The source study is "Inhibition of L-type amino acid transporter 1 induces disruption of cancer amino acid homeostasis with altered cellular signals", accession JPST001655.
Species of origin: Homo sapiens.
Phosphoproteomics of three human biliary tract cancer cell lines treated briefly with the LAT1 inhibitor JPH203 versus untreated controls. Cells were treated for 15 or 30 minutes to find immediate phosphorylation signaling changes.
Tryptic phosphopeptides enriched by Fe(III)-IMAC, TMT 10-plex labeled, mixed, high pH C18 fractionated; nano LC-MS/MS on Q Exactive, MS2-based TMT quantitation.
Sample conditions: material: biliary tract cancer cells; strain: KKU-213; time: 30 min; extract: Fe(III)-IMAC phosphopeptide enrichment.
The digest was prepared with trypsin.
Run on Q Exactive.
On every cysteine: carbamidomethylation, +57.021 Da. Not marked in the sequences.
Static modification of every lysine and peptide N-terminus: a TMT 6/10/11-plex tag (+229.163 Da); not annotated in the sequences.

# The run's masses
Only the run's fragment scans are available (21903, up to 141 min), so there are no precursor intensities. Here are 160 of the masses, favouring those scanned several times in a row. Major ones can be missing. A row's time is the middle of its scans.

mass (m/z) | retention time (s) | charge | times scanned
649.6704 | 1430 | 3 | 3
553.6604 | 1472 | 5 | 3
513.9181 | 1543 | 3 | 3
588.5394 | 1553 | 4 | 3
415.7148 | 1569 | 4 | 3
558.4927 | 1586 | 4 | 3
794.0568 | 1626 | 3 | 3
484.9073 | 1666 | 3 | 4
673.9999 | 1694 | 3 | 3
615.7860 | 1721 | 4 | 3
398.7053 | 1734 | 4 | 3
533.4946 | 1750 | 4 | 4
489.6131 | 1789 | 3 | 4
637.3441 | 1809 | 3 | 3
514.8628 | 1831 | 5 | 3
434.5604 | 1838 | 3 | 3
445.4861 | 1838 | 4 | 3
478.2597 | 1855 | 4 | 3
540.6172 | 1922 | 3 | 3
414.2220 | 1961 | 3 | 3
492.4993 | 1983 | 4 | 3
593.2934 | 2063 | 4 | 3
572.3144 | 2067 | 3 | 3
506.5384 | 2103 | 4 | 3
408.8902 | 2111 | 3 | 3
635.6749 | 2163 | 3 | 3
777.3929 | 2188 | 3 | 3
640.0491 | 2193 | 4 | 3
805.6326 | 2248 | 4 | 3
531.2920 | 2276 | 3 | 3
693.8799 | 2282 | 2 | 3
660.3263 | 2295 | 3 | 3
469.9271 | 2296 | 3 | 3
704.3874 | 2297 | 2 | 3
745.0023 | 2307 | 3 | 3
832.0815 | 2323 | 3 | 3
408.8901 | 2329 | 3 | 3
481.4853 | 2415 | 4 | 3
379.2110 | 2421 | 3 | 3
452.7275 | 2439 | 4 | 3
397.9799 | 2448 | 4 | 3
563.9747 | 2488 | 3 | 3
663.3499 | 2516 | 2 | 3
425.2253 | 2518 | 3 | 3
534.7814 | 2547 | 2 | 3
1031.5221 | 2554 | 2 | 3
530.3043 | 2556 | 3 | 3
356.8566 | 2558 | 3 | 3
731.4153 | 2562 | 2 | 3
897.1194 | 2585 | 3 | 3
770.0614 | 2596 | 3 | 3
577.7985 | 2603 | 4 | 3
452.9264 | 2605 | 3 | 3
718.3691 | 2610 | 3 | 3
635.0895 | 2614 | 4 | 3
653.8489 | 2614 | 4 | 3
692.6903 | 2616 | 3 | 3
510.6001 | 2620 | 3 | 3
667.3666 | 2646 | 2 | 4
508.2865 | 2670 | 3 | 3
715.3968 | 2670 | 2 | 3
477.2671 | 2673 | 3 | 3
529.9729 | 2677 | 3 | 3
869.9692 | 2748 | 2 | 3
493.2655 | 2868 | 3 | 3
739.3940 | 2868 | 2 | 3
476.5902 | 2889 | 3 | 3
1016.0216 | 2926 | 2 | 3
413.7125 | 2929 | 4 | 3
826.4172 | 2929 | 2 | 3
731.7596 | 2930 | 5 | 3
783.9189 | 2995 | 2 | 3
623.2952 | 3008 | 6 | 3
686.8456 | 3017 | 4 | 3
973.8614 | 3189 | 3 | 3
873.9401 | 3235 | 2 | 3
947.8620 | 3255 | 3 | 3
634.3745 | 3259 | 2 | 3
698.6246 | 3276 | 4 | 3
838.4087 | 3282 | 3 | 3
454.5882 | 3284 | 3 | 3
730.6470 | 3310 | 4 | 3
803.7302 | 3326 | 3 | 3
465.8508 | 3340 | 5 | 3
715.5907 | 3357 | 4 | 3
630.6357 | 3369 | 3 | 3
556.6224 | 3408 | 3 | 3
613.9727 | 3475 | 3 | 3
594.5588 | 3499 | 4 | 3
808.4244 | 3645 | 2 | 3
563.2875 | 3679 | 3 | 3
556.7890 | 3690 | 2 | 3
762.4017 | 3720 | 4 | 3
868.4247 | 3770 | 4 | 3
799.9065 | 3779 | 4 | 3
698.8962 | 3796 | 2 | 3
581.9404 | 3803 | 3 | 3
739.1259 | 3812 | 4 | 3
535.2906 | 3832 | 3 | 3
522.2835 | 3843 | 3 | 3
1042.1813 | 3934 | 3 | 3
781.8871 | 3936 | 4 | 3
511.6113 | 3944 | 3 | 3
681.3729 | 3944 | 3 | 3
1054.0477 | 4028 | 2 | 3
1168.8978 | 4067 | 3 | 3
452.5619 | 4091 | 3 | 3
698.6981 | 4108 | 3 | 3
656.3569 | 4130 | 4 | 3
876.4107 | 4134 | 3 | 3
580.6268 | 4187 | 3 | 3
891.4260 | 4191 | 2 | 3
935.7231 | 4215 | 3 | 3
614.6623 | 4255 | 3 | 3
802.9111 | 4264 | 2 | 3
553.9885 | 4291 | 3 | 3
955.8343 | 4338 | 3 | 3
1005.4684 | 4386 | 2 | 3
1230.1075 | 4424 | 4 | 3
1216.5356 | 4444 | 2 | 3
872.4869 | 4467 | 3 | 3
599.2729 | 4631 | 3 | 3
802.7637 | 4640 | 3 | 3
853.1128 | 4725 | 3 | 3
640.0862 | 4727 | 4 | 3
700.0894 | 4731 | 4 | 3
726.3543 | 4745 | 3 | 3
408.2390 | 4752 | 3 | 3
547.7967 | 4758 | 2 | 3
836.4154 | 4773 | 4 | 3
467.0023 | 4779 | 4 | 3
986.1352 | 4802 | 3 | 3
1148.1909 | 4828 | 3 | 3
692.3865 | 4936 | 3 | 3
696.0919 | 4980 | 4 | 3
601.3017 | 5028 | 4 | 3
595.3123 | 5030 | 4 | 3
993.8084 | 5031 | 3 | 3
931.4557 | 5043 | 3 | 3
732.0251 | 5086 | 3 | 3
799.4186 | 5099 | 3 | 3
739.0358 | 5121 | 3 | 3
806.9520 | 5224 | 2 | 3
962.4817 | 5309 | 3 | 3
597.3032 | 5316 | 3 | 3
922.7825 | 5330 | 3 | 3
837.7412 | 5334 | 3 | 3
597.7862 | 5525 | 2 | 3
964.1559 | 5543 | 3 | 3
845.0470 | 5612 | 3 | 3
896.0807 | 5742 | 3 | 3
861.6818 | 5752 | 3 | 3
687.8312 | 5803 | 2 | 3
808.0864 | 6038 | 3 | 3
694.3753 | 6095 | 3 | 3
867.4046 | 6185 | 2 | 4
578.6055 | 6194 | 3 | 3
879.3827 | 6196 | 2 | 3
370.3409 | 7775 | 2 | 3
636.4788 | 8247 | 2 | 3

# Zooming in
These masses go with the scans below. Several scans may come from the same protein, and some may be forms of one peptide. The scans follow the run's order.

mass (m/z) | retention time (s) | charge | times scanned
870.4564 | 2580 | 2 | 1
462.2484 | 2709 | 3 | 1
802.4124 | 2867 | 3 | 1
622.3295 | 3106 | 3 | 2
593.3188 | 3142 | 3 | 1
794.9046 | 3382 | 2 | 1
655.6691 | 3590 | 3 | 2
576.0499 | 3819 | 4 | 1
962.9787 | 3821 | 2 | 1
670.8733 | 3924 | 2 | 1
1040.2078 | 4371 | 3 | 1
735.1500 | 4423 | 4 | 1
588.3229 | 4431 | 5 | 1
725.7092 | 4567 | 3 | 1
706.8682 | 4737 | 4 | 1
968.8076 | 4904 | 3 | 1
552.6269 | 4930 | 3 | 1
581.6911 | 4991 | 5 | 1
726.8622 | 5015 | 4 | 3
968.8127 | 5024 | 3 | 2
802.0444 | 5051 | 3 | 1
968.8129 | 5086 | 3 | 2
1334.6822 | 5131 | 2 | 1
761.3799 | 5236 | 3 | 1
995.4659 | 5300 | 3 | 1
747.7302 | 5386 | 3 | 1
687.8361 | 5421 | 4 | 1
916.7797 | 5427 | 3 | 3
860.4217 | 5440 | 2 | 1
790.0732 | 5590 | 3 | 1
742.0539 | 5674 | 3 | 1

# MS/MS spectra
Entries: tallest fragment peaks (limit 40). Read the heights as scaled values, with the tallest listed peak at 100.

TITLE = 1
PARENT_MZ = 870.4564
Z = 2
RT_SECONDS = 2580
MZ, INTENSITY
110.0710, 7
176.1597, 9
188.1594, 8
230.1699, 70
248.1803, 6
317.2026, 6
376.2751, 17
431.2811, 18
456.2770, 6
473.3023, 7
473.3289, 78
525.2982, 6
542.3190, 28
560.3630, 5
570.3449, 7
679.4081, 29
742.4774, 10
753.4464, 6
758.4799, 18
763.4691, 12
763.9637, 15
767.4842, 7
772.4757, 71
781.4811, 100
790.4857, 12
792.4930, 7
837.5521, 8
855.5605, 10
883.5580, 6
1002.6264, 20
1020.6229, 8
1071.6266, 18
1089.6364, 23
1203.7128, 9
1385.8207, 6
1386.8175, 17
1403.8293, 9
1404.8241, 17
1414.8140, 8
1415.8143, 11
Peptide: SRS(ph)PIIHS(ph)PK
Est. probability: 99%
Peak identities: {"y1": 376.2751, "y2": 473.3289, "b1": 317.2026, "b2": 473.3023, "y4-H3PO4": 679.4081, "y5-H3PO4": 792.4930, "y7-H3PO4": 1002.6264, "b2-NH3": 456.2770, "b3-H3PO4": 542.3190, "immonium H": 110.0710, "whole tag": 230.1699}

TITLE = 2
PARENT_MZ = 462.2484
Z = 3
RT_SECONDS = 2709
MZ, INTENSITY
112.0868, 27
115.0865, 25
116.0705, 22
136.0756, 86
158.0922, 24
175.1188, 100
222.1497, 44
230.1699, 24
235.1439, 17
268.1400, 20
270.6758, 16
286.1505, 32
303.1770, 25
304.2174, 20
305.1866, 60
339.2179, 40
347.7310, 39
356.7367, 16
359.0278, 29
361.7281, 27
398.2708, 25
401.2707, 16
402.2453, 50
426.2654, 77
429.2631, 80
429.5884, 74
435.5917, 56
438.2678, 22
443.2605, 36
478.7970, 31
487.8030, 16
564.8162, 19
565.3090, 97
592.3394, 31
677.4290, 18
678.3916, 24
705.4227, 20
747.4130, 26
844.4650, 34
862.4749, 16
Peptide: GRPS(ph)LYVQR
Est. probability: 99%
Peak identities: {"y1": 175.1188, "y2": 303.1770, "y3": 402.2453, "y4": 565.3090, "y5": 678.3916, "b2++": 222.1497, "b3++": 270.6758, "y1-NH3": 158.0922, "y2-NH3": 286.1505, "y6-H3PO4": 747.4130, "y7-H3PO4": 844.4650, "b2-NH3": 426.2654, "b4-H3PO4++": 305.1866, "b5-H3PO4++": 361.7281, "b6-H3PO4++": 443.2605, "p-H3PO4+++": 429.5884, "immonium R-NH3": 112.0868, "immonium Y": 136.0756, "whole tag": 230.1699}

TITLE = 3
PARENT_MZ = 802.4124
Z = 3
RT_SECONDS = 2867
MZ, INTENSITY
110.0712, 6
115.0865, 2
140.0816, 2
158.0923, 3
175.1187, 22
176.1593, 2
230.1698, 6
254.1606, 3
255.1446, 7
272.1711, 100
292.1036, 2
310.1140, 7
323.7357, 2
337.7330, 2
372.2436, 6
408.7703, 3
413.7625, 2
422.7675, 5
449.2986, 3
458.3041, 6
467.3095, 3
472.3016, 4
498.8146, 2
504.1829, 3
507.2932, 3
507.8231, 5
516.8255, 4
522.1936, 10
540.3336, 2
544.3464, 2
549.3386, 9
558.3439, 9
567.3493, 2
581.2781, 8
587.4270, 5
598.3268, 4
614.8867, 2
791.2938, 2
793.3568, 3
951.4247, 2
Peptide: KSS(ph)TVATLQGTPDHGDPR
Est. probability: 80%
Could also be: KS(ph)STVATLQGTPDHGDPR (confidence 10%); KSST(ph)VATLQGTPDHGDPR (confidence 5%)
Peak identities under the best match: {"y1": 175.1187, "y2": 272.1711, "y5": 581.2781, "y7": 793.3568, "y9": 951.4247, "b1": 587.4270, "b2++": 337.7330, "y1-NH3": 158.0923, "y2-H2O": 254.1606, "y2-NH3": 255.1446, "b3-H3PO4++": 372.2436, "b4-H3PO4++": 422.7675, "b5-H3PO4++": 472.3016, "b6-H3PO4++": 507.8231, "b7-H3PO4++": 558.3439, "b7-H2O++": 598.3268, "b8-H3PO4++": 614.8867, "internal-DHG": 310.1140, "internal-PDHGD": 522.1936, "immonium H": 110.0712, "whole tag": 230.1698}

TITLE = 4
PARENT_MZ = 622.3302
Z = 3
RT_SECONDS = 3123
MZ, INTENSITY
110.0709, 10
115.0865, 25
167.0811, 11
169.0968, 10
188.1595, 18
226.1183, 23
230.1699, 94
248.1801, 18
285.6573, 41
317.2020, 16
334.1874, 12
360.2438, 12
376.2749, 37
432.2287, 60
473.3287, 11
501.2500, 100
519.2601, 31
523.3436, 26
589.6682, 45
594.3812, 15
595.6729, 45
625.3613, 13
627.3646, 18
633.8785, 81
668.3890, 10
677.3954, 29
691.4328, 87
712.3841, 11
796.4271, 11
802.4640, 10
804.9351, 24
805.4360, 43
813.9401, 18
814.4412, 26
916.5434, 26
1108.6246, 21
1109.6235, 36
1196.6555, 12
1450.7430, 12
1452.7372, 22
Peptide: SDS(ph)PPRPQPAFK
Est. probability: 99%
Peak identities: {"y1": 376.2749, "y2": 523.3436, "y3": 594.3812, "y4": 691.4328, "y6": 916.5434, "y9++": 633.8785, "b1": 317.2020, "b2": 432.2287, "y5-NH3": 802.4640, "y9-NH3++": 625.3613, "y10-H3PO4++": 668.3890, "b3-H3PO4": 501.2500, "p-H3PO4+++": 589.6682, "internal-PA": 169.0968, "internal-PQ": 226.1183, "whole tag": 230.1699}

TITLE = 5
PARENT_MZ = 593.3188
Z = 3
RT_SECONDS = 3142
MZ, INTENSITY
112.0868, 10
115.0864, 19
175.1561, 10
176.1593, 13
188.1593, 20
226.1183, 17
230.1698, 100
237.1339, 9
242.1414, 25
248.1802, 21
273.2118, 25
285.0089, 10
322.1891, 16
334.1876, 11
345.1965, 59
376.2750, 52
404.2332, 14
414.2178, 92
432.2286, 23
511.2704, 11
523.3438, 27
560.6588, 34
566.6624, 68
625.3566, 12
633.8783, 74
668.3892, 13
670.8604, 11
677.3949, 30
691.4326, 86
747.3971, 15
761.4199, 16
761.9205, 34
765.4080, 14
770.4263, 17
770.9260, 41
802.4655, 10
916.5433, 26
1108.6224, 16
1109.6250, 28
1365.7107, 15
Compared with scan 4, this peptide measures about 87.03 Da lighter. The peaks in common include scan 4's y1, y2, y4, y6 and y9++. Shifted by that mass: scan 4's b2 to 345.1965 (b1 here).
Peptide: DS(ph)PPRPQPAFK
Est. probability: 99%
Peak identities: {"y1": 376.2750, "y2": 523.3438, "y4": 691.4326, "y6": 916.5433, "y9++": 633.8783, "b1": 345.1965, "y5-NH3": 802.4655, "y10-H3PO4++": 668.3892, "b2-H3PO4": 414.2178, "b3-H3PO4": 511.2704, "p-H3PO4+++": 560.6588, "internal-PQ": 226.1183, "immonium R-NH3": 112.0868, "whole tag": 230.1698}

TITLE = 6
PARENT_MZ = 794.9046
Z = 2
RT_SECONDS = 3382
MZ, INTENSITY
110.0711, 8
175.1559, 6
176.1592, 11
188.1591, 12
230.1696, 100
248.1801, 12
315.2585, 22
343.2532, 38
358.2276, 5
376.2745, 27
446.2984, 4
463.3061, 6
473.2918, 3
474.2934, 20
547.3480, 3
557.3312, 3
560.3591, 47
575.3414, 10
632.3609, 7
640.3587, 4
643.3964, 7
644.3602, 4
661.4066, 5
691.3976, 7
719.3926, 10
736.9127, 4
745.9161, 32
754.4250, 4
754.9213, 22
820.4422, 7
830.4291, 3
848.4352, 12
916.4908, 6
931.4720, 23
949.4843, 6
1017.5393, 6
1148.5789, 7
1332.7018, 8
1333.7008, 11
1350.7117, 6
Peptide: LMTGSET(ph)PSK
Est. probability: 98%
Peak identities: {"y1": 376.2745, "y2": 463.3061, "y3": 560.3591, "b1": 343.2532, "b2": 474.2934, "b3": 575.3414, "b4": 632.3609, "b5": 719.3926, "b6": 848.4352, "y4-H3PO4": 643.3964, "y7-H3PO4": 916.4908, "y8-H3PO4": 1017.5393, "y9-H3PO4": 1148.5789, "b3-H2O": 557.3312, "b6-H2O": 830.4291, "b7-H3PO4": 931.4720, "a1": 315.2585, "a2": 446.2984, "a3": 547.3480, "a5": 691.3976, "a6": 820.4422, "p-H3PO4++": 745.9161, "whole tag": 230.1696}

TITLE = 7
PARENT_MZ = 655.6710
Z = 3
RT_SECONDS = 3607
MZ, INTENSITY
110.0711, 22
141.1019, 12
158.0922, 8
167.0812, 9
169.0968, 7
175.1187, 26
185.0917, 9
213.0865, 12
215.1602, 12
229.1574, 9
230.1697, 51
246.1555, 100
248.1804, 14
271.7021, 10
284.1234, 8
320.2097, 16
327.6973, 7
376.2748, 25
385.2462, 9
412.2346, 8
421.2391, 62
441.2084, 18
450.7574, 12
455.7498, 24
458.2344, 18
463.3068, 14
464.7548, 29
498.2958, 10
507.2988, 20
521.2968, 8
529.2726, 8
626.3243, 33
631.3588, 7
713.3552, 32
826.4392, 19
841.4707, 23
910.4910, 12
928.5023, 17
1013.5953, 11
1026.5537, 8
Peptide: RALS(ph)SDSILSPAPDAR
Est. probability: 90%
Could also be: RALSS(ph)DSILSPAPDAR (confidence 5%)
Peak identities under the best match: {"y1": 175.1187, "y2": 246.1555, "y4": 458.2344, "y5": 529.2726, "y6": 626.3243, "y7": 713.3552, "y8": 826.4392, "y10": 1026.5537, "b2++": 229.1574, "y1-NH3": 158.0922, "y4-NH3": 441.2084, "b4-H3PO4++": 320.2097, "b6-H3PO4": 841.4707, "b6-H3PO4++": 421.2391, "b7-H3PO4": 928.5023, "b7-H3PO4++": 464.7548, "b8-H3PO4++": 521.2968, "internal-PA-CO": 141.1019, "internal-SP-H2O": 167.0812, "internal-PA": 169.0968, "internal-SP": 185.0917, "internal-PD": 213.0865, "internal-APD": 284.1234, "whole tag": 230.1697}

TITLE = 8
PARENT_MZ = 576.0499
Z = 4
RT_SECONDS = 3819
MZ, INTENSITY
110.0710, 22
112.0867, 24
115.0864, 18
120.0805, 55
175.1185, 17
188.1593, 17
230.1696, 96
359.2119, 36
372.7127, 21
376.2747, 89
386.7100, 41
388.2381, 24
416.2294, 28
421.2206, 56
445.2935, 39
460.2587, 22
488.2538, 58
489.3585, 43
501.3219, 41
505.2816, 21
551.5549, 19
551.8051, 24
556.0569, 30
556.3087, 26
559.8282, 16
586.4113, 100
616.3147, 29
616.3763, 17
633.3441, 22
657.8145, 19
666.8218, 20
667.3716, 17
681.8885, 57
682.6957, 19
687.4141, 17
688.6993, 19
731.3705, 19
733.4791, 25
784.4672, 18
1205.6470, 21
Peptide: EEQRS(ph)PFNDRFPLK
Est. probability: 99%
Peak identities: {"y1": 376.2747, "y2": 489.3585, "y3": 586.4113, "y4": 733.4791, "y5++": 445.2935, "y7++": 559.8282, "y9++": 681.8885, "b1": 359.2119, "b2": 488.2538, "b3": 616.3147, "b4++": 386.7100, "b5-H3PO4++": 421.2206, "b9-H3PO4++": 657.8145, "a2": 460.2587, "p-H3PO4++++": 551.5549, "immonium R-NH3": 112.0867, "immonium F": 120.0805, "whole tag": 230.1696, "p-H3PO4++++ 13C": 551.8051}

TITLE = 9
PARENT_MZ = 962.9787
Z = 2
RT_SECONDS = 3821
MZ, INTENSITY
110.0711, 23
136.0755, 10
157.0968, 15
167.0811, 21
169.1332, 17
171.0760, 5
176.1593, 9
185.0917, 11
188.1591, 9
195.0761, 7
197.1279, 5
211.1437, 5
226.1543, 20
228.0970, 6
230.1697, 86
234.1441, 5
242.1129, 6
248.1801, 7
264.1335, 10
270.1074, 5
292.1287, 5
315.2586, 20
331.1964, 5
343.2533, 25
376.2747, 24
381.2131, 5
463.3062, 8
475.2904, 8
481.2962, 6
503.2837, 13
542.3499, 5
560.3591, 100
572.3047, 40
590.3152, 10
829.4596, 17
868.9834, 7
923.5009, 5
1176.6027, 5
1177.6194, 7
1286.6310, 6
Peptide: LCS(ph)PLSEPGDPSK
Est. probability: 75%
Could also be: LCSPLS(ph)EPGDPSK (confidence 20%)
Peak identities under the best match: {"y1": 376.2747, "y2": 463.3062, "y3": 560.3591, "y6": 829.4596, "b1": 343.2533, "b2": 503.2837, "y3-H2O": 542.3499, "b3-H3PO4": 572.3047, "a1": 315.2586, "a2": 475.2904, "internal-PS-CO": 157.0968, "internal-PS-H2O": 167.0811, "internal-PS": 185.0917, "internal-PL": 211.1437, "internal-PGD": 270.1074, "whole tag": 230.1697}

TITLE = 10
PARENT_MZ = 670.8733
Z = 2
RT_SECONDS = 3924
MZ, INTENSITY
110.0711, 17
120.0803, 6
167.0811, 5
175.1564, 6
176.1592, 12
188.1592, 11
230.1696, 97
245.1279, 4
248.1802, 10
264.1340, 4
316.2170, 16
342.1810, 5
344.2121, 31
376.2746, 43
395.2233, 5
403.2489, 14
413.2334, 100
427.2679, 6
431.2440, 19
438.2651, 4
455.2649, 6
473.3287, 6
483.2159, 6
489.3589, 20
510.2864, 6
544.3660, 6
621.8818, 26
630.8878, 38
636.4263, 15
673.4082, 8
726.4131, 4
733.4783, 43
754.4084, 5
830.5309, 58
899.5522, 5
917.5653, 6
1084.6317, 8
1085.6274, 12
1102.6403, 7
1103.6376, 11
Peptide: NS(ph)PPFLK
Est. probability: 99%
Peak identities: {"y1": 376.2746, "y2": 489.3589, "y3": 636.4263, "y4": 733.4783, "y5": 830.5309, "b1": 344.2121, "y6-H3PO4": 899.5522, "b2-H3PO4": 413.2334, "b3-H3PO4": 510.2864, "b5-H3PO4": 754.4084, "a1": 316.2170, "a2": 483.2159, "p-H3PO4++": 621.8818, "internal-PF": 245.1279, "internal-PPF": 342.1810, "internal-PPFL": 455.2649, "immonium F": 120.0803, "whole tag": 230.1696}

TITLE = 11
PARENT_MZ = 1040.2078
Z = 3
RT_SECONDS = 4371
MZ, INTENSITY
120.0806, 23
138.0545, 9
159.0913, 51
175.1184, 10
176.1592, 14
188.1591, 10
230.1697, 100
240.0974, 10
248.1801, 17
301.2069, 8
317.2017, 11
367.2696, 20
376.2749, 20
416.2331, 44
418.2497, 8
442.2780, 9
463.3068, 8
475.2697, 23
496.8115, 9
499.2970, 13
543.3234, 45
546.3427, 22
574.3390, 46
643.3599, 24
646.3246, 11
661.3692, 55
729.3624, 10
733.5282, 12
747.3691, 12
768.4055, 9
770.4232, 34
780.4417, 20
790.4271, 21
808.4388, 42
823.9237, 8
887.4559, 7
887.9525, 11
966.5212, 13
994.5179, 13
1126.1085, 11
Peptide: no peptide assigned

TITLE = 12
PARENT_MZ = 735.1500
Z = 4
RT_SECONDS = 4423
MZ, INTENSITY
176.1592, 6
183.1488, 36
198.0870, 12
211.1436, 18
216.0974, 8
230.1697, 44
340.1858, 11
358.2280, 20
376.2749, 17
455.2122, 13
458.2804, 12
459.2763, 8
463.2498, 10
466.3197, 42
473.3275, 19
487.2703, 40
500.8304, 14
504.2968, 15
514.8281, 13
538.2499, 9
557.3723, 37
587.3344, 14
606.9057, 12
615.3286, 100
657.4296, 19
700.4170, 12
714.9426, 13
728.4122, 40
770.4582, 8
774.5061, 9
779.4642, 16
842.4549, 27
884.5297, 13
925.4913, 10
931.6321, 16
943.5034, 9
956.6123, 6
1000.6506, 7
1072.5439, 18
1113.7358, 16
Peptide: QEQINTEPLEDTVLS(ph)PTKK
Est. probability: 99%
Peak identities: {"y1": 376.2749, "y4": 931.6321, "y4++": 466.3197, "b1": 358.2280, "b2": 487.2703, "b3": 615.3286, "b4": 728.4122, "b5": 842.4549, "b6": 943.5034, "b7": 1072.5439, "y5-H3PO4": 1000.6506, "y5-H3PO4++": 500.8304, "y6-H3PO4": 1113.7358, "y6-H3PO4++": 557.3723, "y7-H3PO4++": 606.9057, "y8-H3PO4++": 657.4296, "y9-H3PO4++": 714.9426, "y10-H3PO4++": 779.4642, "y12-H3PO4++": 884.5297, "b6-H2O": 925.4913, "a2": 459.2763, "a3": 587.3344, "a4": 700.4170, "internal-PL-CO": 183.1488, "internal-NT-H2O": 198.0870, "internal-PL": 211.1436, "internal-NT": 216.0974, "internal-EPL": 340.1858, "internal-PLED": 455.2122, "whole tag": 230.1697}

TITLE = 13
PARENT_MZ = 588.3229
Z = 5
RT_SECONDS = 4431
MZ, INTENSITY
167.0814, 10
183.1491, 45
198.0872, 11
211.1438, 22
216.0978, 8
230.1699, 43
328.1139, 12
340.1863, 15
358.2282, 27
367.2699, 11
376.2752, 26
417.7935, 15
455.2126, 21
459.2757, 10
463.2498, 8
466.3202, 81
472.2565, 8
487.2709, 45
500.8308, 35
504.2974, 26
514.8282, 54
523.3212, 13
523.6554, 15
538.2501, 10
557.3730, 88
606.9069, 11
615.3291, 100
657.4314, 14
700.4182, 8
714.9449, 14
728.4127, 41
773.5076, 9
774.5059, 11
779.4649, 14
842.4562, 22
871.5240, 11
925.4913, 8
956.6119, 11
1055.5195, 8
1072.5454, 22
Same neutral mass as scan 12, at another charge and at about the same time. The peaks in common include scan 12's b1, b2, b3, b4, b5, b7, y1 and y4++.
Peptide: QEQINTEPLEDTVLS(ph)PTKK
Est. probability: 99%
Peak identities: {"y1": 376.2752, "y2++": 367.2699, "y3++": 417.7935, "y4++": 466.3202, "b1": 358.2282, "b2": 487.2709, "b3": 615.3291, "b4": 728.4127, "b5": 842.4562, "b7": 1072.5454, "y5-H3PO4++": 500.8308, "y6-H3PO4++": 557.3730, "y7-H3PO4++": 606.9069, "y8-H3PO4++": 657.4314, "y9-H3PO4++": 714.9449, "y10-H3PO4++": 779.4649, "b6-H2O": 925.4913, "b7-NH3": 1055.5195, "a2": 459.2757, "a4": 700.4182, "internal-PL-CO": 183.1491, "internal-NT-H2O": 198.0872, "internal-PL": 211.1438, "internal-NT": 216.0978, "internal-EPL": 340.1863, "internal-PLED": 455.2126, "whole tag": 230.1699}

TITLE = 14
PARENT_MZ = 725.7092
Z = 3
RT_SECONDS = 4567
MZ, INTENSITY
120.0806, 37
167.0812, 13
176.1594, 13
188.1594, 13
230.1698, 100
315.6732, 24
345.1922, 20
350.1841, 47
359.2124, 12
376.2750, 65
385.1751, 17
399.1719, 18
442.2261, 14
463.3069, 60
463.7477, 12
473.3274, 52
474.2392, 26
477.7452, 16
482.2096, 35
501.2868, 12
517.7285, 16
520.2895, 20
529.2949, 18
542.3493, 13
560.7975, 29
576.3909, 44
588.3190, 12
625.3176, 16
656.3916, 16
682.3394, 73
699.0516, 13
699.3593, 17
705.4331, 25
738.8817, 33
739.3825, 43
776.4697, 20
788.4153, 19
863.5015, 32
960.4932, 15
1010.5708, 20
Peptide: EDRS(ph)PSAIFSAELSK
Est. probability: 99%
Peak identities: {"y1": 376.2750, "y2": 463.3069, "y3": 576.3909, "y4": 705.4331, "y5": 776.4697, "y6": 863.5015, "y7": 1010.5708, "b1": 359.2124, "b2": 474.2392, "b3++": 315.6732, "b4++": 399.1719, "b4-H3PO4": 699.3593, "b4-H3PO4++": 350.1841, "b6-H3PO4++": 442.2261, "b6-H2O++": 482.2096, "b7-H3PO4++": 477.7452, "b7-H2O++": 517.7285, "immonium F": 120.0806, "whole tag": 230.1698}

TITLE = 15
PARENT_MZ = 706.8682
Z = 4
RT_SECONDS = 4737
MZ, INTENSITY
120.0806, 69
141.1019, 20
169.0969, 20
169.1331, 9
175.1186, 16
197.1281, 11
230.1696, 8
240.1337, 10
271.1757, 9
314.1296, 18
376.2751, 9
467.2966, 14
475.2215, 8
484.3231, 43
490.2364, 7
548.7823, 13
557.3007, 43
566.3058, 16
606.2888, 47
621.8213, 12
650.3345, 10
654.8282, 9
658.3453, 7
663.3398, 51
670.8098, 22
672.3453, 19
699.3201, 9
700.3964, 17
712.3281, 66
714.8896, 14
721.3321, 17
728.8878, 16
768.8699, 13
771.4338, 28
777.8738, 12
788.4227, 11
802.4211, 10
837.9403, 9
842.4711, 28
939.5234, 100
Peptide: RRGSSGS(ph)VDETLFALPAASEPVIR
Est. probability: 35%
Could also be: RRGSS(ph)GSVDETLFALPAASEPVIR (confidence 35%); RRGS(ph)SGSVDETLFALPAASEPVIR (confidence 30%)
Peak identities under the best match: {"y1": 175.1186, "y4": 484.3231, "y6": 700.3964, "y7": 771.4338, "y8": 842.4711, "y9": 939.5234, "b9++": 606.2888, "b10++": 670.8098, "b11++": 721.3321, "b12++": 777.8738, "y2-NH3": 271.1757, "y4-NH3": 467.2966, "b7-H2O++": 490.2364, "b9-H3PO4++": 557.3007, "b10-H3PO4++": 621.8213, "b11-H3PO4++": 672.3453, "b11-H2O++": 712.3281, "b12-H3PO4++": 728.8878, "b12-H2O++": 768.8699, "b13-H3PO4++": 802.4211, "b14-H3PO4++": 837.9403, "internal-PA-CO": 141.1019, "internal-PA": 169.0969, "internal-PV-CO": 169.1331, "internal-PV": 197.1281, "internal-PAA": 240.1337, "immonium F": 120.0806, "whole tag": 230.1696}

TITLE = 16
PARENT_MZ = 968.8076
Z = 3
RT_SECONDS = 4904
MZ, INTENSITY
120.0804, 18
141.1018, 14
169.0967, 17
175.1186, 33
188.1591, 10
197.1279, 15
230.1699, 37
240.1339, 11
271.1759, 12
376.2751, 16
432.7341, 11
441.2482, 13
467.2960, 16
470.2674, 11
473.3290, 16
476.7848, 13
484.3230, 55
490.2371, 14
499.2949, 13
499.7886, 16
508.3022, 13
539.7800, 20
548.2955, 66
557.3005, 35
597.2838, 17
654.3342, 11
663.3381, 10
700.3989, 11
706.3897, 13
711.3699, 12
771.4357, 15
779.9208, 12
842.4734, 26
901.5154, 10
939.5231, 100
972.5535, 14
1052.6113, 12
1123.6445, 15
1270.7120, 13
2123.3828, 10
Peptide: RRGSS(ph)GS(ph)VDETLFALPAASEPVIR
Est. probability: 30%
Could also be: RRGS(ph)SGS(ph)VDETLFALPAASEPVIR (confidence 30%); RRGS(ph)S(ph)GSVDETLFALPAASEPVIR (confidence 20%)
Peak identities under the best match: {"y1": 175.1186, "y4": 484.3230, "y6": 700.3989, "y7": 771.4357, "y8": 842.4734, "y9": 939.5231, "y9++": 470.2674, "y10": 1052.6113, "y11": 1123.6445, "y12": 1270.7120, "y2-NH3": 271.1759, "y4-NH3": 467.2960, "b7-H3PO4++": 490.2371, "b9-H3PO4++": 597.2838, "internal-PA-CO": 141.1018, "internal-PA": 169.0967, "internal-PV": 197.1279, "internal-PAA": 240.1339, "immonium F": 120.0804, "whole tag": 230.1699}

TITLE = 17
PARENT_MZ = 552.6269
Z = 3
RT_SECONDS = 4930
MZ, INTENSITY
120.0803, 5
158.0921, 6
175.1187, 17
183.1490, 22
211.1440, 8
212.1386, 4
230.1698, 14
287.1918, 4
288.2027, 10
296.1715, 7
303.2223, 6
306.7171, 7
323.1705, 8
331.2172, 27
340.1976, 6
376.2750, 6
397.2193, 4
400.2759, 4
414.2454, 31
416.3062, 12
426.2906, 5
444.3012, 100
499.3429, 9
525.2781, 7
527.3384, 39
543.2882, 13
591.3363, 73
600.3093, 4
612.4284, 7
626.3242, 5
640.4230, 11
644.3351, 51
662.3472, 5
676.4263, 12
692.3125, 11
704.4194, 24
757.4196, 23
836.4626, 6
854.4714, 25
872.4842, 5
Peptide: TLM(ox)LPLTEGS(ph)LR
Est. probability: 98%
Peak identities: {"y1": 175.1187, "y2": 288.2027, "b1": 331.2172, "b2": 444.3012, "b3": 591.3363, "b4": 704.4194, "y1-NH3": 158.0921, "y4-H3PO4": 414.2454, "y5-H3PO4": 543.2882, "y6-H3PO4": 644.3351, "y7-H3PO4": 757.4196, "y8-H3PO4": 854.4714, "b2-H2O": 426.2906, "b3-CH4SO": 527.3384, "b4-CH4SO": 640.4230, "a1": 303.2223, "a2": 416.3062, "a4": 676.4263, "internal-LP-CO": 183.1490, "internal-LP": 211.1440, "whole tag": 230.1698}

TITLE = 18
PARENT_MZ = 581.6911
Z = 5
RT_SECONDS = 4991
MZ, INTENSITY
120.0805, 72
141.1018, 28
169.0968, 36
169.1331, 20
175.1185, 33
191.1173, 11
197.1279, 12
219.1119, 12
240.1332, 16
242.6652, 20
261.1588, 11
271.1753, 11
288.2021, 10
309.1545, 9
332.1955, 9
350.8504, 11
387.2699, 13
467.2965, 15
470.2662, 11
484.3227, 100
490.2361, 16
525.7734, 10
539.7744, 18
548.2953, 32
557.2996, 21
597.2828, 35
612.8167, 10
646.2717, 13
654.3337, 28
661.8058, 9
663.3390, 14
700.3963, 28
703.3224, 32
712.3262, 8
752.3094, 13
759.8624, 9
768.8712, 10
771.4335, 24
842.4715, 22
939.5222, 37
Peptide: RRGSS(ph)GS(ph)VDETLFALPAASEPVIR
Est. probability: 35%
Could also be: RRGS(ph)SGS(ph)VDETLFALPAASEPVIR (confidence 35%); RRGS(ph)S(ph)GSVDETLFALPAASEPVIR (confidence 30%)
Peak identities under the best match: {"y1": 175.1185, "y2": 288.2021, "y3": 387.2699, "y4": 484.3227, "y4++": 242.6652, "y6": 700.3963, "y7": 771.4335, "y8": 842.4715, "y9": 939.5222, "y9++": 470.2662, "b9++": 646.2717, "y2-NH3": 271.1753, "y4-NH3": 467.2965, "b7-H3PO4++": 490.2361, "b8-H3PO4++": 539.7744, "b9-H3PO4++": 597.2828, "b10-H3PO4++": 661.8058, "b11-H3PO4++": 712.3262, "b11-H2O++": 752.3094, "b12-H3PO4++": 768.8712, "internal-PA-CO": 141.1018, "internal-PA": 169.0968, "internal-PV-CO": 169.1331, "internal-FA-CO": 191.1173, "internal-PV": 197.1279, "internal-FA": 219.1119, "internal-PAA": 240.1332, "internal-LF": 261.1588, "internal-LFA": 332.1955, "immonium F": 120.0805}

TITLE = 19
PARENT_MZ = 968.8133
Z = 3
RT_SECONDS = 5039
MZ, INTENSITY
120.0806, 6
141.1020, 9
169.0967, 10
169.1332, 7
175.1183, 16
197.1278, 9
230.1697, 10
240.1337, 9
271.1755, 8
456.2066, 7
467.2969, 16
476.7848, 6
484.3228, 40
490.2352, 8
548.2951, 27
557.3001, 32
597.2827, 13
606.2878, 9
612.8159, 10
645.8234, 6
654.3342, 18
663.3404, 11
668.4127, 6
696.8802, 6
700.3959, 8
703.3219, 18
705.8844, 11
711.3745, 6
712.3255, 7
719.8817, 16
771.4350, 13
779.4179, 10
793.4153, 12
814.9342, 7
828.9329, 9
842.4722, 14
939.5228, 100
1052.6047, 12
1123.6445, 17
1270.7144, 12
Peptide: RRGS(ph)SGSVDET(ph)LFALPAASEPVIR
Est. probability: 25%
Could also be: RRGS(ph)SGS(ph)VDETLFALPAASEPVIR (confidence 20%); RRGS(ph)S(ph)GSVDETLFALPAASEPVIR (confidence 15%); RRGSSGS(ph)VDET(ph)LFALPAASEPVIR (confidence 15%)
Peak identities under the best match: {"y1": 175.1183, "y4": 484.3228, "y6": 700.3959, "y7": 771.4350, "y8": 842.4722, "y9": 939.5228, "y10": 1052.6047, "y11": 1123.6445, "y12": 1270.7144, "b9++": 606.2878, "y2-NH3": 271.1755, "y4-NH3": 467.2969, "b4-H3PO4": 668.4127, "b7-H2O++": 490.2352, "b9-H3PO4++": 557.3001, "b9-H2O++": 597.2827, "b11-H3PO4++": 712.3255, "internal-PA-CO": 141.1020, "internal-PA": 169.0967, "internal-PV-CO": 169.1332, "internal-PV": 197.1278, "internal-PAA": 240.1337, "internal-PAASE": 456.2066, "immonium F": 120.0806, "whole tag": 230.1697}

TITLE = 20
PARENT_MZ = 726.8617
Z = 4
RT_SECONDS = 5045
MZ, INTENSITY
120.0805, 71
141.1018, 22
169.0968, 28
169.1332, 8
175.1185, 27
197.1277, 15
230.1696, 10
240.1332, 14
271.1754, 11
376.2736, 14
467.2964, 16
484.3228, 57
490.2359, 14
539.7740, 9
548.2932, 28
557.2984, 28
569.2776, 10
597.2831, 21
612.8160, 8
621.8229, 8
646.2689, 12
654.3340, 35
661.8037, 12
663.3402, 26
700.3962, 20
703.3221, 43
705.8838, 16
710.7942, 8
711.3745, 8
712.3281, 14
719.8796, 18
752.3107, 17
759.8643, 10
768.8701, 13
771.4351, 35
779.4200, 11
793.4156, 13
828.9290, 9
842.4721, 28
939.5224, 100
Peptide: RRGSS(ph)GS(ph)VDETLFALPAASEPVIR
Est. probability: 35%
Could also be: RRGS(ph)SGS(ph)VDETLFALPAASEPVIR (confidence 30%); RRGS(ph)S(ph)GSVDETLFALPAASEPVIR (confidence 30%)
Peak identities under the best match: {"y1": 175.1185, "y4": 484.3228, "y6": 700.3962, "y7": 771.4351, "y8": 842.4721, "y9": 939.5224, "b9++": 646.2689, "b10++": 710.7942, "y2-NH3": 271.1754, "y4-NH3": 467.2964, "b7-H3PO4++": 490.2359, "b8-H3PO4++": 539.7740, "b9-H3PO4++": 597.2831, "b10-H3PO4++": 661.8037, "b11-H3PO4++": 712.3281, "b11-H2O++": 752.3107, "b12-H3PO4++": 768.8701, "internal-PA-CO": 141.1018, "internal-PA": 169.0968, "internal-PV-CO": 169.1332, "internal-PV": 197.1277, "internal-PAA": 240.1332, "immonium F": 120.0805, "whole tag": 230.1696}

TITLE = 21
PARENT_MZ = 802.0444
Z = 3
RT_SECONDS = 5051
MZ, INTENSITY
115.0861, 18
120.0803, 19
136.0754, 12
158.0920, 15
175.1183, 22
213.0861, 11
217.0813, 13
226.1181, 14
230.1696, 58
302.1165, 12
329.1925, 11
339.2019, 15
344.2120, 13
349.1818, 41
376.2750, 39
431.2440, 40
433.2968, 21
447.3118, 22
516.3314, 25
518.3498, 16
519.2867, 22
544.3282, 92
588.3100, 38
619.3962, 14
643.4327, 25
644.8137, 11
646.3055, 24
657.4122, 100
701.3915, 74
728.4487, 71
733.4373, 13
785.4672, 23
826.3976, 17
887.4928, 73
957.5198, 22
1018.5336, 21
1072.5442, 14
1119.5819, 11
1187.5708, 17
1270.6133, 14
Peptide: NSLLAGGDDDTMSVIS(ph)GISSR
Est. probability: 99%
Peak identities: {"y1": 175.1183, "y3": 349.1818, "y5": 519.2867, "b1": 344.2120, "b2": 431.2440, "b3": 544.3282, "b4": 657.4122, "b5": 728.4487, "b6": 785.4672, "b8": 957.5198, "b9": 1072.5442, "b10": 1187.5708, "y1-NH3": 158.0920, "y6-H3PO4": 588.3100, "y7-H3PO4": 701.3915, "y9-H3PO4": 887.4928, "y10-H3PO4": 1018.5336, "y11-H3PO4": 1119.5819, "b11-H2O": 1270.6133, "a3": 516.3314, "internal-DT": 217.0813, "whole tag": 230.1696}

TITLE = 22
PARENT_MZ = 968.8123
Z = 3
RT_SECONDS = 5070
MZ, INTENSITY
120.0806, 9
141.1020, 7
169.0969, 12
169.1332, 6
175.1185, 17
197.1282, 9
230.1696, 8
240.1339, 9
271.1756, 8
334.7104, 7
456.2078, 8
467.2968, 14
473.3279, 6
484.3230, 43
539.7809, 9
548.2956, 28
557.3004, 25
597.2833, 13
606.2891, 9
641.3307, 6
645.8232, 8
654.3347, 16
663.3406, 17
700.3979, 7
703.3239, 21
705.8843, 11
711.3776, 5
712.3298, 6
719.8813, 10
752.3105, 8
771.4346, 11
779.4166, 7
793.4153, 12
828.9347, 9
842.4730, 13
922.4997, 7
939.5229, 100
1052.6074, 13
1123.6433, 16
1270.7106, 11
Peptide: RRGS(ph)SGSVDET(ph)LFALPAASEPVIR
Est. probability: 75%
Could also be: RRGSSGS(ph)VDET(ph)LFALPAASEPVIR (confidence 10%); RRGSS(ph)GSVDET(ph)LFALPAASEPVIR (confidence 5%)
Peak identities under the best match: {"y1": 175.1185, "y4": 484.3230, "y6": 700.3979, "y7": 771.4346, "y8": 842.4730, "y9": 939.5229, "y10": 1052.6074, "y11": 1123.6433, "y12": 1270.7106, "b9++": 606.2891, "y2-NH3": 271.1756, "y4-NH3": 467.2968, "y9-NH3": 922.4997, "b4-H3PO4++": 334.7104, "b9-H3PO4++": 557.3004, "b9-H2O++": 597.2833, "b11-H3PO4++": 712.3298, "b11-H2O++": 752.3105, "internal-PA-CO": 141.1020, "internal-PA": 169.0969, "internal-PV-CO": 169.1332, "internal-PV": 197.1282, "internal-PAA": 240.1339, "internal-PAASE": 456.2078, "immonium F": 120.0806, "whole tag": 230.1696}

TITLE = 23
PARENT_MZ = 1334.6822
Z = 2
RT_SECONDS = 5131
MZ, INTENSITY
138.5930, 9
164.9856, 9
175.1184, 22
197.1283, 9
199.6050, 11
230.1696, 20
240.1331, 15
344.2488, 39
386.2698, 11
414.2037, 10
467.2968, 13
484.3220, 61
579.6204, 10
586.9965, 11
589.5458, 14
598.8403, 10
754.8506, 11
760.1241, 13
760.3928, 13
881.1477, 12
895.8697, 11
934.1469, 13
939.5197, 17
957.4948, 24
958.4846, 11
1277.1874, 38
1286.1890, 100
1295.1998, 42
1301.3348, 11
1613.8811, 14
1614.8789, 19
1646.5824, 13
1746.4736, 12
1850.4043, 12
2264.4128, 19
Peptide: RGS(ph)SGSVDETLFALPAASEPVIR
Est. probability: 20%
Could also be: RGSSGS(ph)VDETLFALPAASEPVIR (confidence 20%); RGSS(ph)GSVDETLFALPAASEPVIR (confidence 20%)
Peak identities under the best match: {"y1": 175.1184, "y4": 484.3220, "y9": 939.5197, "y15": 1613.8811, "b1": 386.2698, "y4-NH3": 467.2968, "b8-H3PO4": 957.4948, "internal-PAA": 240.1331, "whole tag": 230.1696, "y15 13C": 1614.8789}

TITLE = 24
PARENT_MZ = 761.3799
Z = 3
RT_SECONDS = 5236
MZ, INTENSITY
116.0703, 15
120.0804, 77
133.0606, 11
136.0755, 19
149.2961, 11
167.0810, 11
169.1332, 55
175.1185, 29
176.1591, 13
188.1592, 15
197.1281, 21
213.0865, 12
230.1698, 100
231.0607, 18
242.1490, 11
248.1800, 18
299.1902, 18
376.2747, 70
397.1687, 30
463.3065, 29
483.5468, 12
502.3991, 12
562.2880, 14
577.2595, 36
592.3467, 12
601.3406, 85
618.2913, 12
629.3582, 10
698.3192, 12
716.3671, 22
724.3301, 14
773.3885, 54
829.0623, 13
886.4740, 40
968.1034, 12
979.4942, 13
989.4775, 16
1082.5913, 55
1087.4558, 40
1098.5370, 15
Peptide: S(ph)PTFSEELPVLGDGQQLR
Est. probability: 90%
Peak identities: {"y1": 175.1185, "y5": 601.3406, "y6": 716.3671, "y7": 773.3885, "y8": 886.4740, "y10": 1082.5913, "b1": 397.1687, "b7": 1087.4558, "b3-H2O": 577.2595, "b4-H2O": 724.3301, "b7-H3PO4": 989.4775, "internal-PV-CO": 169.1332, "internal-PV": 197.1281, "internal-QL": 242.1490, "immonium F": 120.0804, "whole tag": 230.1698}

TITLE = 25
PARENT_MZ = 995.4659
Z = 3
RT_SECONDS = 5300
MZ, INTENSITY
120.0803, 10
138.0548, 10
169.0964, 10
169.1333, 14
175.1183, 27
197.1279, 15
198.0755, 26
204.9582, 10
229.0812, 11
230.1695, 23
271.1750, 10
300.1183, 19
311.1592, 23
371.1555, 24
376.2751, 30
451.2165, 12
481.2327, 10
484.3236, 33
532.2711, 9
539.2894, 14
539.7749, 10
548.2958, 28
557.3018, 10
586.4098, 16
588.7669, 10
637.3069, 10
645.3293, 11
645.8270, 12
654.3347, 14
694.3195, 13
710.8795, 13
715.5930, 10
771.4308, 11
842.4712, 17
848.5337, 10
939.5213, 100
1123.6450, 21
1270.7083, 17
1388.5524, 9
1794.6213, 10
Peptide: RRGS(ph)S(ph)GSVDET(ph)LFALPAASEPVIR
Est. probability: 35%
Could also be: RRGSS(ph)GS(ph)VDET(ph)LFALPAASEPVIR (confidence 20%); RRGS(ph)SGS(ph)VDET(ph)LFALPAASEPVIR (confidence 20%)
Peak identities under the best match: {"y1": 175.1183, "y4": 484.3236, "y7": 771.4308, "y8": 842.4712, "y9": 939.5213, "y11": 1123.6450, "y12": 1270.7083, "y2-NH3": 271.1750, "b8-H3PO4++": 539.7749, "immonium F": 120.0803, "whole tag": 230.1695}

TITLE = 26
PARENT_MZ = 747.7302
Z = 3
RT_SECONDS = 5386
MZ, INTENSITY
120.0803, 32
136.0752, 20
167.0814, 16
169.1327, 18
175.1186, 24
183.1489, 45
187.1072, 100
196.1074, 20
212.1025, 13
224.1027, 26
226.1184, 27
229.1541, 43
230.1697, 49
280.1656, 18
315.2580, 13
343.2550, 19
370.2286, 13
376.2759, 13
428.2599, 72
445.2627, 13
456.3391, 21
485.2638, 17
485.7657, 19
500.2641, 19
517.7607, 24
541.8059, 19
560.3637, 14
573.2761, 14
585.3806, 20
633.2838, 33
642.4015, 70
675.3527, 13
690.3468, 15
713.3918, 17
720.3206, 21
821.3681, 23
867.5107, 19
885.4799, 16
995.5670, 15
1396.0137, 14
Peptide: ILEGPQQSLSGS(ph)PLQPIPA
Est. probability: 75%
Could also be: ILEGPQQSLS(ph)GSPLQPIPA (confidence 15%)
Peak identities under the best match: {"y2": 187.1072, "b1": 343.2550, "b2": 456.3391, "b3": 585.3806, "b4": 642.4015, "b6": 867.5107, "b7": 995.5670, "a1": 315.2580, "whole tag": 230.1697}

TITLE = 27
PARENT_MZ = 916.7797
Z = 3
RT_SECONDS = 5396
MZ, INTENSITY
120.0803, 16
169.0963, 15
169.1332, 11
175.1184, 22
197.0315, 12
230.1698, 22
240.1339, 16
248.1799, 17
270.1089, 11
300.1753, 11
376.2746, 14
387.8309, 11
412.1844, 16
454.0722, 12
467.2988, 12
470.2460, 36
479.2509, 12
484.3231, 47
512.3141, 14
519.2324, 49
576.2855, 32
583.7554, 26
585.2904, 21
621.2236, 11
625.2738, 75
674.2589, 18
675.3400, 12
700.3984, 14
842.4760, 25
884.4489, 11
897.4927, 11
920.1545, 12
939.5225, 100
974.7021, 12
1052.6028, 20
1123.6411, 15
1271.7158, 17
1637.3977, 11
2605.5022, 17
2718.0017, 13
Peptide: RGS(ph)SGS(ph)VDETLFALPAASEPVIR
Est. probability: 60%
Could also be: RGSS(ph)GS(ph)VDETLFALPAASEPVIR (confidence 35%)
Peak identities under the best match: {"y1": 175.1184, "y4": 484.3231, "y6": 700.3984, "y8": 842.4760, "y9": 939.5225, "y10": 1052.6028, "y11": 1123.6411, "y4-NH3": 467.2988, "b3-H3PO4": 512.3141, "b4-H3PO4++": 300.1753, "b6-H3PO4++": 412.1844, "b8-H3PO4++": 519.2324, "b9-H3PO4++": 583.7554, "b10-H2O++": 674.2589, "internal-PA": 169.0963, "internal-PAA": 240.1339, "immonium F": 120.0803, "whole tag": 230.1698}

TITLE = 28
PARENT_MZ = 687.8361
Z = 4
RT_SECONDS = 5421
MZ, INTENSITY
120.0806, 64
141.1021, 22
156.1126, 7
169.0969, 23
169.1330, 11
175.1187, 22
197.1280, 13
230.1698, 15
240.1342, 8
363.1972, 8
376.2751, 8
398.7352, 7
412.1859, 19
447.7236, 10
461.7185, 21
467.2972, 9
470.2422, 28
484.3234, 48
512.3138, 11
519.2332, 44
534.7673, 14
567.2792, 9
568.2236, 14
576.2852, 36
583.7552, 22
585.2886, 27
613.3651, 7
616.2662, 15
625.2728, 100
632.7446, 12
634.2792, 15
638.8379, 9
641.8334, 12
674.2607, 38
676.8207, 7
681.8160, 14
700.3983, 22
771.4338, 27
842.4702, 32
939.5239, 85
Peptide: RGS(ph)S(ph)GSVDETLFALPAASEPVIR
Est. probability: 35%
Could also be: RGS(ph)SGS(ph)VDETLFALPAASEPVIR (confidence 35%); RGSS(ph)GS(ph)VDETLFALPAASEPVIR (confidence 30%)
Peak identities under the best match: {"y1": 175.1187, "y4": 484.3234, "y5": 613.3651, "y6": 700.3983, "y7": 771.4338, "y8": 842.4702, "y9": 939.5239, "b8++": 568.2236, "b9++": 632.7446, "y4-NH3": 467.2972, "b3-H3PO4": 512.3138, "b6-H3PO4++": 412.1859, "b7-H3PO4++": 461.7185, "b8-H3PO4++": 519.2332, "b9-H3PO4++": 583.7552, "b10-H3PO4++": 634.2792, "b10-H2O++": 674.2607, "internal-PA-CO": 141.1021, "internal-PA": 169.0969, "internal-PV-CO": 169.1330, "internal-PV": 197.1280, "internal-PAA": 240.1342, "immonium F": 120.0806, "whole tag": 230.1698}

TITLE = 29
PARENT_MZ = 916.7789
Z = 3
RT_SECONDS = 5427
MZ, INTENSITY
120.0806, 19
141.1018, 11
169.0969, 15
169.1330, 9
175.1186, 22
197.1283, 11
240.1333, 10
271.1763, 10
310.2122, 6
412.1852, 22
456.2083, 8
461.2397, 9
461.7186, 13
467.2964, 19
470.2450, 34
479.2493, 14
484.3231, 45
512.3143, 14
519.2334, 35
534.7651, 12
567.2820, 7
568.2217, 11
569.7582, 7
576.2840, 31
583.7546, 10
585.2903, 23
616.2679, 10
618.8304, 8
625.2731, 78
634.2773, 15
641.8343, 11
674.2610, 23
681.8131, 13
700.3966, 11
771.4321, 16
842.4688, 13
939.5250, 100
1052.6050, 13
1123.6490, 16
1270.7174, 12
Peptide: RGS(ph)SGS(ph)VDETLFALPAASEPVIR
Est. probability: 50%
Could also be: RGSS(ph)GS(ph)VDETLFALPAASEPVIR (confidence 25%); RGS(ph)S(ph)GSVDETLFALPAASEPVIR (confidence 20%)
Peak identities under the best match: {"y1": 175.1186, "y4": 484.3231, "y6": 700.3966, "y7": 771.4321, "y8": 842.4688, "y9": 939.5250, "y10": 1052.6050, "y11": 1123.6490, "y12": 1270.7174, "b8++": 568.2217, "y2-NH3": 271.1763, "y4-NH3": 467.2964, "b3-H3PO4": 512.3143, "b6-H3PO4++": 412.1852, "b7-H3PO4++": 461.7186, "b8-H3PO4++": 519.2334, "b9-H3PO4++": 583.7546, "b10-H3PO4++": 634.2773, "b10-H2O++": 674.2610, "internal-PA-CO": 141.1018, "internal-PA": 169.0969, "internal-PV-CO": 169.1330, "internal-PV": 197.1283, "internal-PAA": 240.1333, "internal-PVI": 310.2122, "internal-PAASE": 456.2083, "immonium F": 120.0806}

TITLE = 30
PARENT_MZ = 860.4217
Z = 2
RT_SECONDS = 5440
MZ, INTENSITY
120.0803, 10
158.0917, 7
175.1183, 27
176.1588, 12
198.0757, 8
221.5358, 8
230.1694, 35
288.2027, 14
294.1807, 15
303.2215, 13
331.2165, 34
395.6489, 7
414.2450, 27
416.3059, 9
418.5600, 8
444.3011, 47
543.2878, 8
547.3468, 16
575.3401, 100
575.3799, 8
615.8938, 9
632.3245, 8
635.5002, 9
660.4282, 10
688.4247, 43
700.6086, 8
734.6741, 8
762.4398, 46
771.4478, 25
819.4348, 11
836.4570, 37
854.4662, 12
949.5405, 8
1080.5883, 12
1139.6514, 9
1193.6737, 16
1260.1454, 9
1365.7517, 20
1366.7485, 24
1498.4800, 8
Against scan 17, this peptide measures about 63.97 Da heavier. Recurring here: scan 17's b1, b2, y1 and y2.
Peptide: TLMLPLT(ph)EGS(ph)LR
Est. probability: 99%
Peak identities: {"y1": 175.1183, "y2": 288.2027, "b1": 331.2165, "b2": 444.3011, "b3": 575.3401, "b4": 688.4247, "y1-NH3": 158.0917, "y4-H3PO4": 414.2450, "y5-H3PO4": 543.2878, "a1": 303.2215, "a2": 416.3059, "a3": 547.3468, "a4": 660.4282, "whole tag": 230.1694}

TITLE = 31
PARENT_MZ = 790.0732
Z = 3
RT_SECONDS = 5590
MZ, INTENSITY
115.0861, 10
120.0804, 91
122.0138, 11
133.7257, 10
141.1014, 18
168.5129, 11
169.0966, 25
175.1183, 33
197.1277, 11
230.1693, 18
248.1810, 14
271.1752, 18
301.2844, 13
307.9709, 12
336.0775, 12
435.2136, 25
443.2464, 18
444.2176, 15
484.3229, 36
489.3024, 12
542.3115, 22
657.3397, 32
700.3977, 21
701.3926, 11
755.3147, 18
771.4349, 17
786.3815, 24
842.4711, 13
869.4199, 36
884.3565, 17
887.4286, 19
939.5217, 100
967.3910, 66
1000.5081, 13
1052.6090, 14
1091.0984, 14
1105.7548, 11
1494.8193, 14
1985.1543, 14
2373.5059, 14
Peptide: SGS(ph)VDETLFALPAASEPVIR
Est. probability: 80%
Could also be: S(ph)GSVDETLFALPAASEPVIR (confidence 20%)
Peak identities under the best match: {"y1": 175.1183, "y4": 484.3229, "y6": 700.3977, "y7": 771.4349, "y8": 842.4711, "y9": 939.5217, "y10": 1052.6090, "b5": 755.3147, "b6": 884.3565, "y2-NH3": 271.1752, "b3-H3PO4": 443.2464, "b4-H3PO4": 542.3115, "b5-H3PO4": 657.3397, "b6-H3PO4": 786.3815, "b7-H3PO4": 887.4286, "b7-H2O": 967.3910, "b8-H3PO4": 1000.5081, "internal-PA-CO": 141.1014, "internal-PA": 169.0966, "internal-PV": 197.1277, "immonium F": 120.0804, "whole tag": 230.1693}

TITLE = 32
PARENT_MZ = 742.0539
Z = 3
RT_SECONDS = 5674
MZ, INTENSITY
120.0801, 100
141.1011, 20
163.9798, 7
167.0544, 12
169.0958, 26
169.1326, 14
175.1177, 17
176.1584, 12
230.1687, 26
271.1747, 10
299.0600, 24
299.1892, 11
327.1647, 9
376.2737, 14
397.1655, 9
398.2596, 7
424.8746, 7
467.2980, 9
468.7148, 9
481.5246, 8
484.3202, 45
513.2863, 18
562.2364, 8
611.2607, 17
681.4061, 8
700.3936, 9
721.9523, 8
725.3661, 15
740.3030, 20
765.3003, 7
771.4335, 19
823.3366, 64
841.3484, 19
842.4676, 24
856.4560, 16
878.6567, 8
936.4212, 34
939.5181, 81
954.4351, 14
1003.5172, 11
Peptide: S(ph)VDETLFALPAASEPVIR
Est. probability: 99%
Peak identities: {"y1": 175.1177, "y4": 484.3202, "y6": 700.3936, "y7": 771.4335, "y8": 842.4676, "y9": 939.5181, "b1": 397.1655, "b3": 611.2607, "b4": 740.3030, "b5": 841.3484, "b6": 954.4351, "y2-NH3": 271.1747, "y4-NH3": 467.2980, "b2-H3PO4": 398.2596, "b3-H3PO4": 513.2863, "b5-H2O": 823.3366, "b6-H3PO4": 856.4560, "b6-H2O": 936.4212, "b7-H3PO4": 1003.5172, "internal-PA-CO": 141.1011, "internal-PA": 169.0958, "internal-PAAS": 327.1647, "immonium F": 120.0801, "whole tag": 230.1687}

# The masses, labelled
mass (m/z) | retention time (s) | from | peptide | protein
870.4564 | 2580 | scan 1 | SRS(ph)PIIHS(ph)PK | PCF11
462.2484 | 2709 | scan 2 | GRPS(ph)LYVQR | MISP
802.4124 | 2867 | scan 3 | KSS(ph)TVATLQGTPDHGDPR (site uncertain) | MISP
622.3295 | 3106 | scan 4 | SDS(ph)PPRPQPAFK | RTN4
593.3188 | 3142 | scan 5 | DS(ph)PPRPQPAFK | RTN4
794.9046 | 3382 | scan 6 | LMTGSET(ph)PSK | ZNF318
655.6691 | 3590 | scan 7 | RALS(ph)SDSILSPAPDAR (site uncertain) | MISP
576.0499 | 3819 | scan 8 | EEQRS(ph)PFNDRFPLK | PCF11
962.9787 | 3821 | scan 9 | LCS(ph)PLSEPGDPSK (site uncertain) | ZNF318
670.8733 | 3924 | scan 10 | NS(ph)PPFLK | ZNF318
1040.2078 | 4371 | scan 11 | no label | -
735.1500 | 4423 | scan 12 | QEQINTEPLEDTVLS(ph)PTKK | POLR1G
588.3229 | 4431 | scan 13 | QEQINTEPLEDTVLS(ph)PTKK | POLR1G
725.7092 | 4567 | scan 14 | EDRS(ph)PSAIFSAELSK | RTN4
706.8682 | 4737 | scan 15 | RRGSSGS(ph)VDETLFALPAASEPVIR (site uncertain) | RTN4
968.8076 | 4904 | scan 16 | RRGSS(ph)GS(ph)VDETLFALPAASEPVIR (only a guess) | RTN4, if the peptide is right
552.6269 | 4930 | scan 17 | TLM(ox)LPLTEGS(ph)LR | MIGA2
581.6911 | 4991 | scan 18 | RRGSS(ph)GS(ph)VDETLFALPAASEPVIR (site uncertain) | RTN4
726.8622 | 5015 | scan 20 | RRGSS(ph)GS(ph)VDETLFALPAASEPVIR (site uncertain) | RTN4
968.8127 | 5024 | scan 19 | RRGS(ph)SGSVDET(ph)LFALPAASEPVIR (only a guess) | RTN4, if the peptide is right
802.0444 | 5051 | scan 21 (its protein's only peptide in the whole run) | NSLLAGGDDDTMSVIS(ph)GISSR | STAG2 (rests on one peptide)
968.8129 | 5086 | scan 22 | RRGS(ph)SGSVDET(ph)LFALPAASEPVIR (site uncertain) | RTN4
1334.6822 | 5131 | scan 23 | RGS(ph)SGSVDETLFALPAASEPVIR (only a guess) | RTN4, if the peptide is right
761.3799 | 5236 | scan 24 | S(ph)PTFSEELPVLGDGQQLR | SPICE1
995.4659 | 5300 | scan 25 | RRGS(ph)S(ph)GSVDET(ph)LFALPAASEPVIR (only a guess) | RTN4, if the peptide is right
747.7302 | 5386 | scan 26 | ILEGPQQSLSGS(ph)PLQPIPA (site uncertain) | POLR1G
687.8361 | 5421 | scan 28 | RGS(ph)S(ph)GSVDETLFALPAASEPVIR (site uncertain) | RTN4
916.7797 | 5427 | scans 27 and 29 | RGS(ph)SGS(ph)VDETLFALPAASEPVIR (site uncertain) | RTN4
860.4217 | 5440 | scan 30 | TLMLPLT(ph)EGS(ph)LR | MIGA2
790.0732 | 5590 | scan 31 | SGS(ph)VDETLFALPAASEPVIR (site uncertain) | RTN4
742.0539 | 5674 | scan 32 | S(ph)VDETLFALPAASEPVIR | RTN4

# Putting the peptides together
- Scans 1 and 8: 2 peptides of Pre-mRNA cleavage complex 2 protein Pcf11 (PCF11, O94913). These scans cover residues 487-496 and 701-714 of its 1555 residues.
- Scans 2, 3 and 7: 3 peptides of Mitotic interactor and substrate of PLK1 (MISP, Q8IVT2). These scans cover residues 154-171, 345-353 and 391-406 of its 679 residues.
- Scans 4, 5, 14, 15, 18, 20, 22, 27, 28, 29, 31 and 32: 7 peptides of Reticulon-4 (RTN4, Q9NQC3). These scans cover residues 13-24, 178-201 and 988-1002 of its 1192 residues. Scans 16, 19, 23 and 25 may belong here too.
- Scans 6, 9 and 10: 3 peptides of Zinc finger protein 318 (ZNF318, Q5VUA4). These scans cover residues 708-714, 1841-1850 and 2187-2199 of its 2279 residues.
- Scans 12, 13 and 26: 2 peptides of DNA-directed RNA polymerase I subunit RPA34 (POLR1G, O15446). These scans cover residues 117-135 and 271-289 of its 510 residues.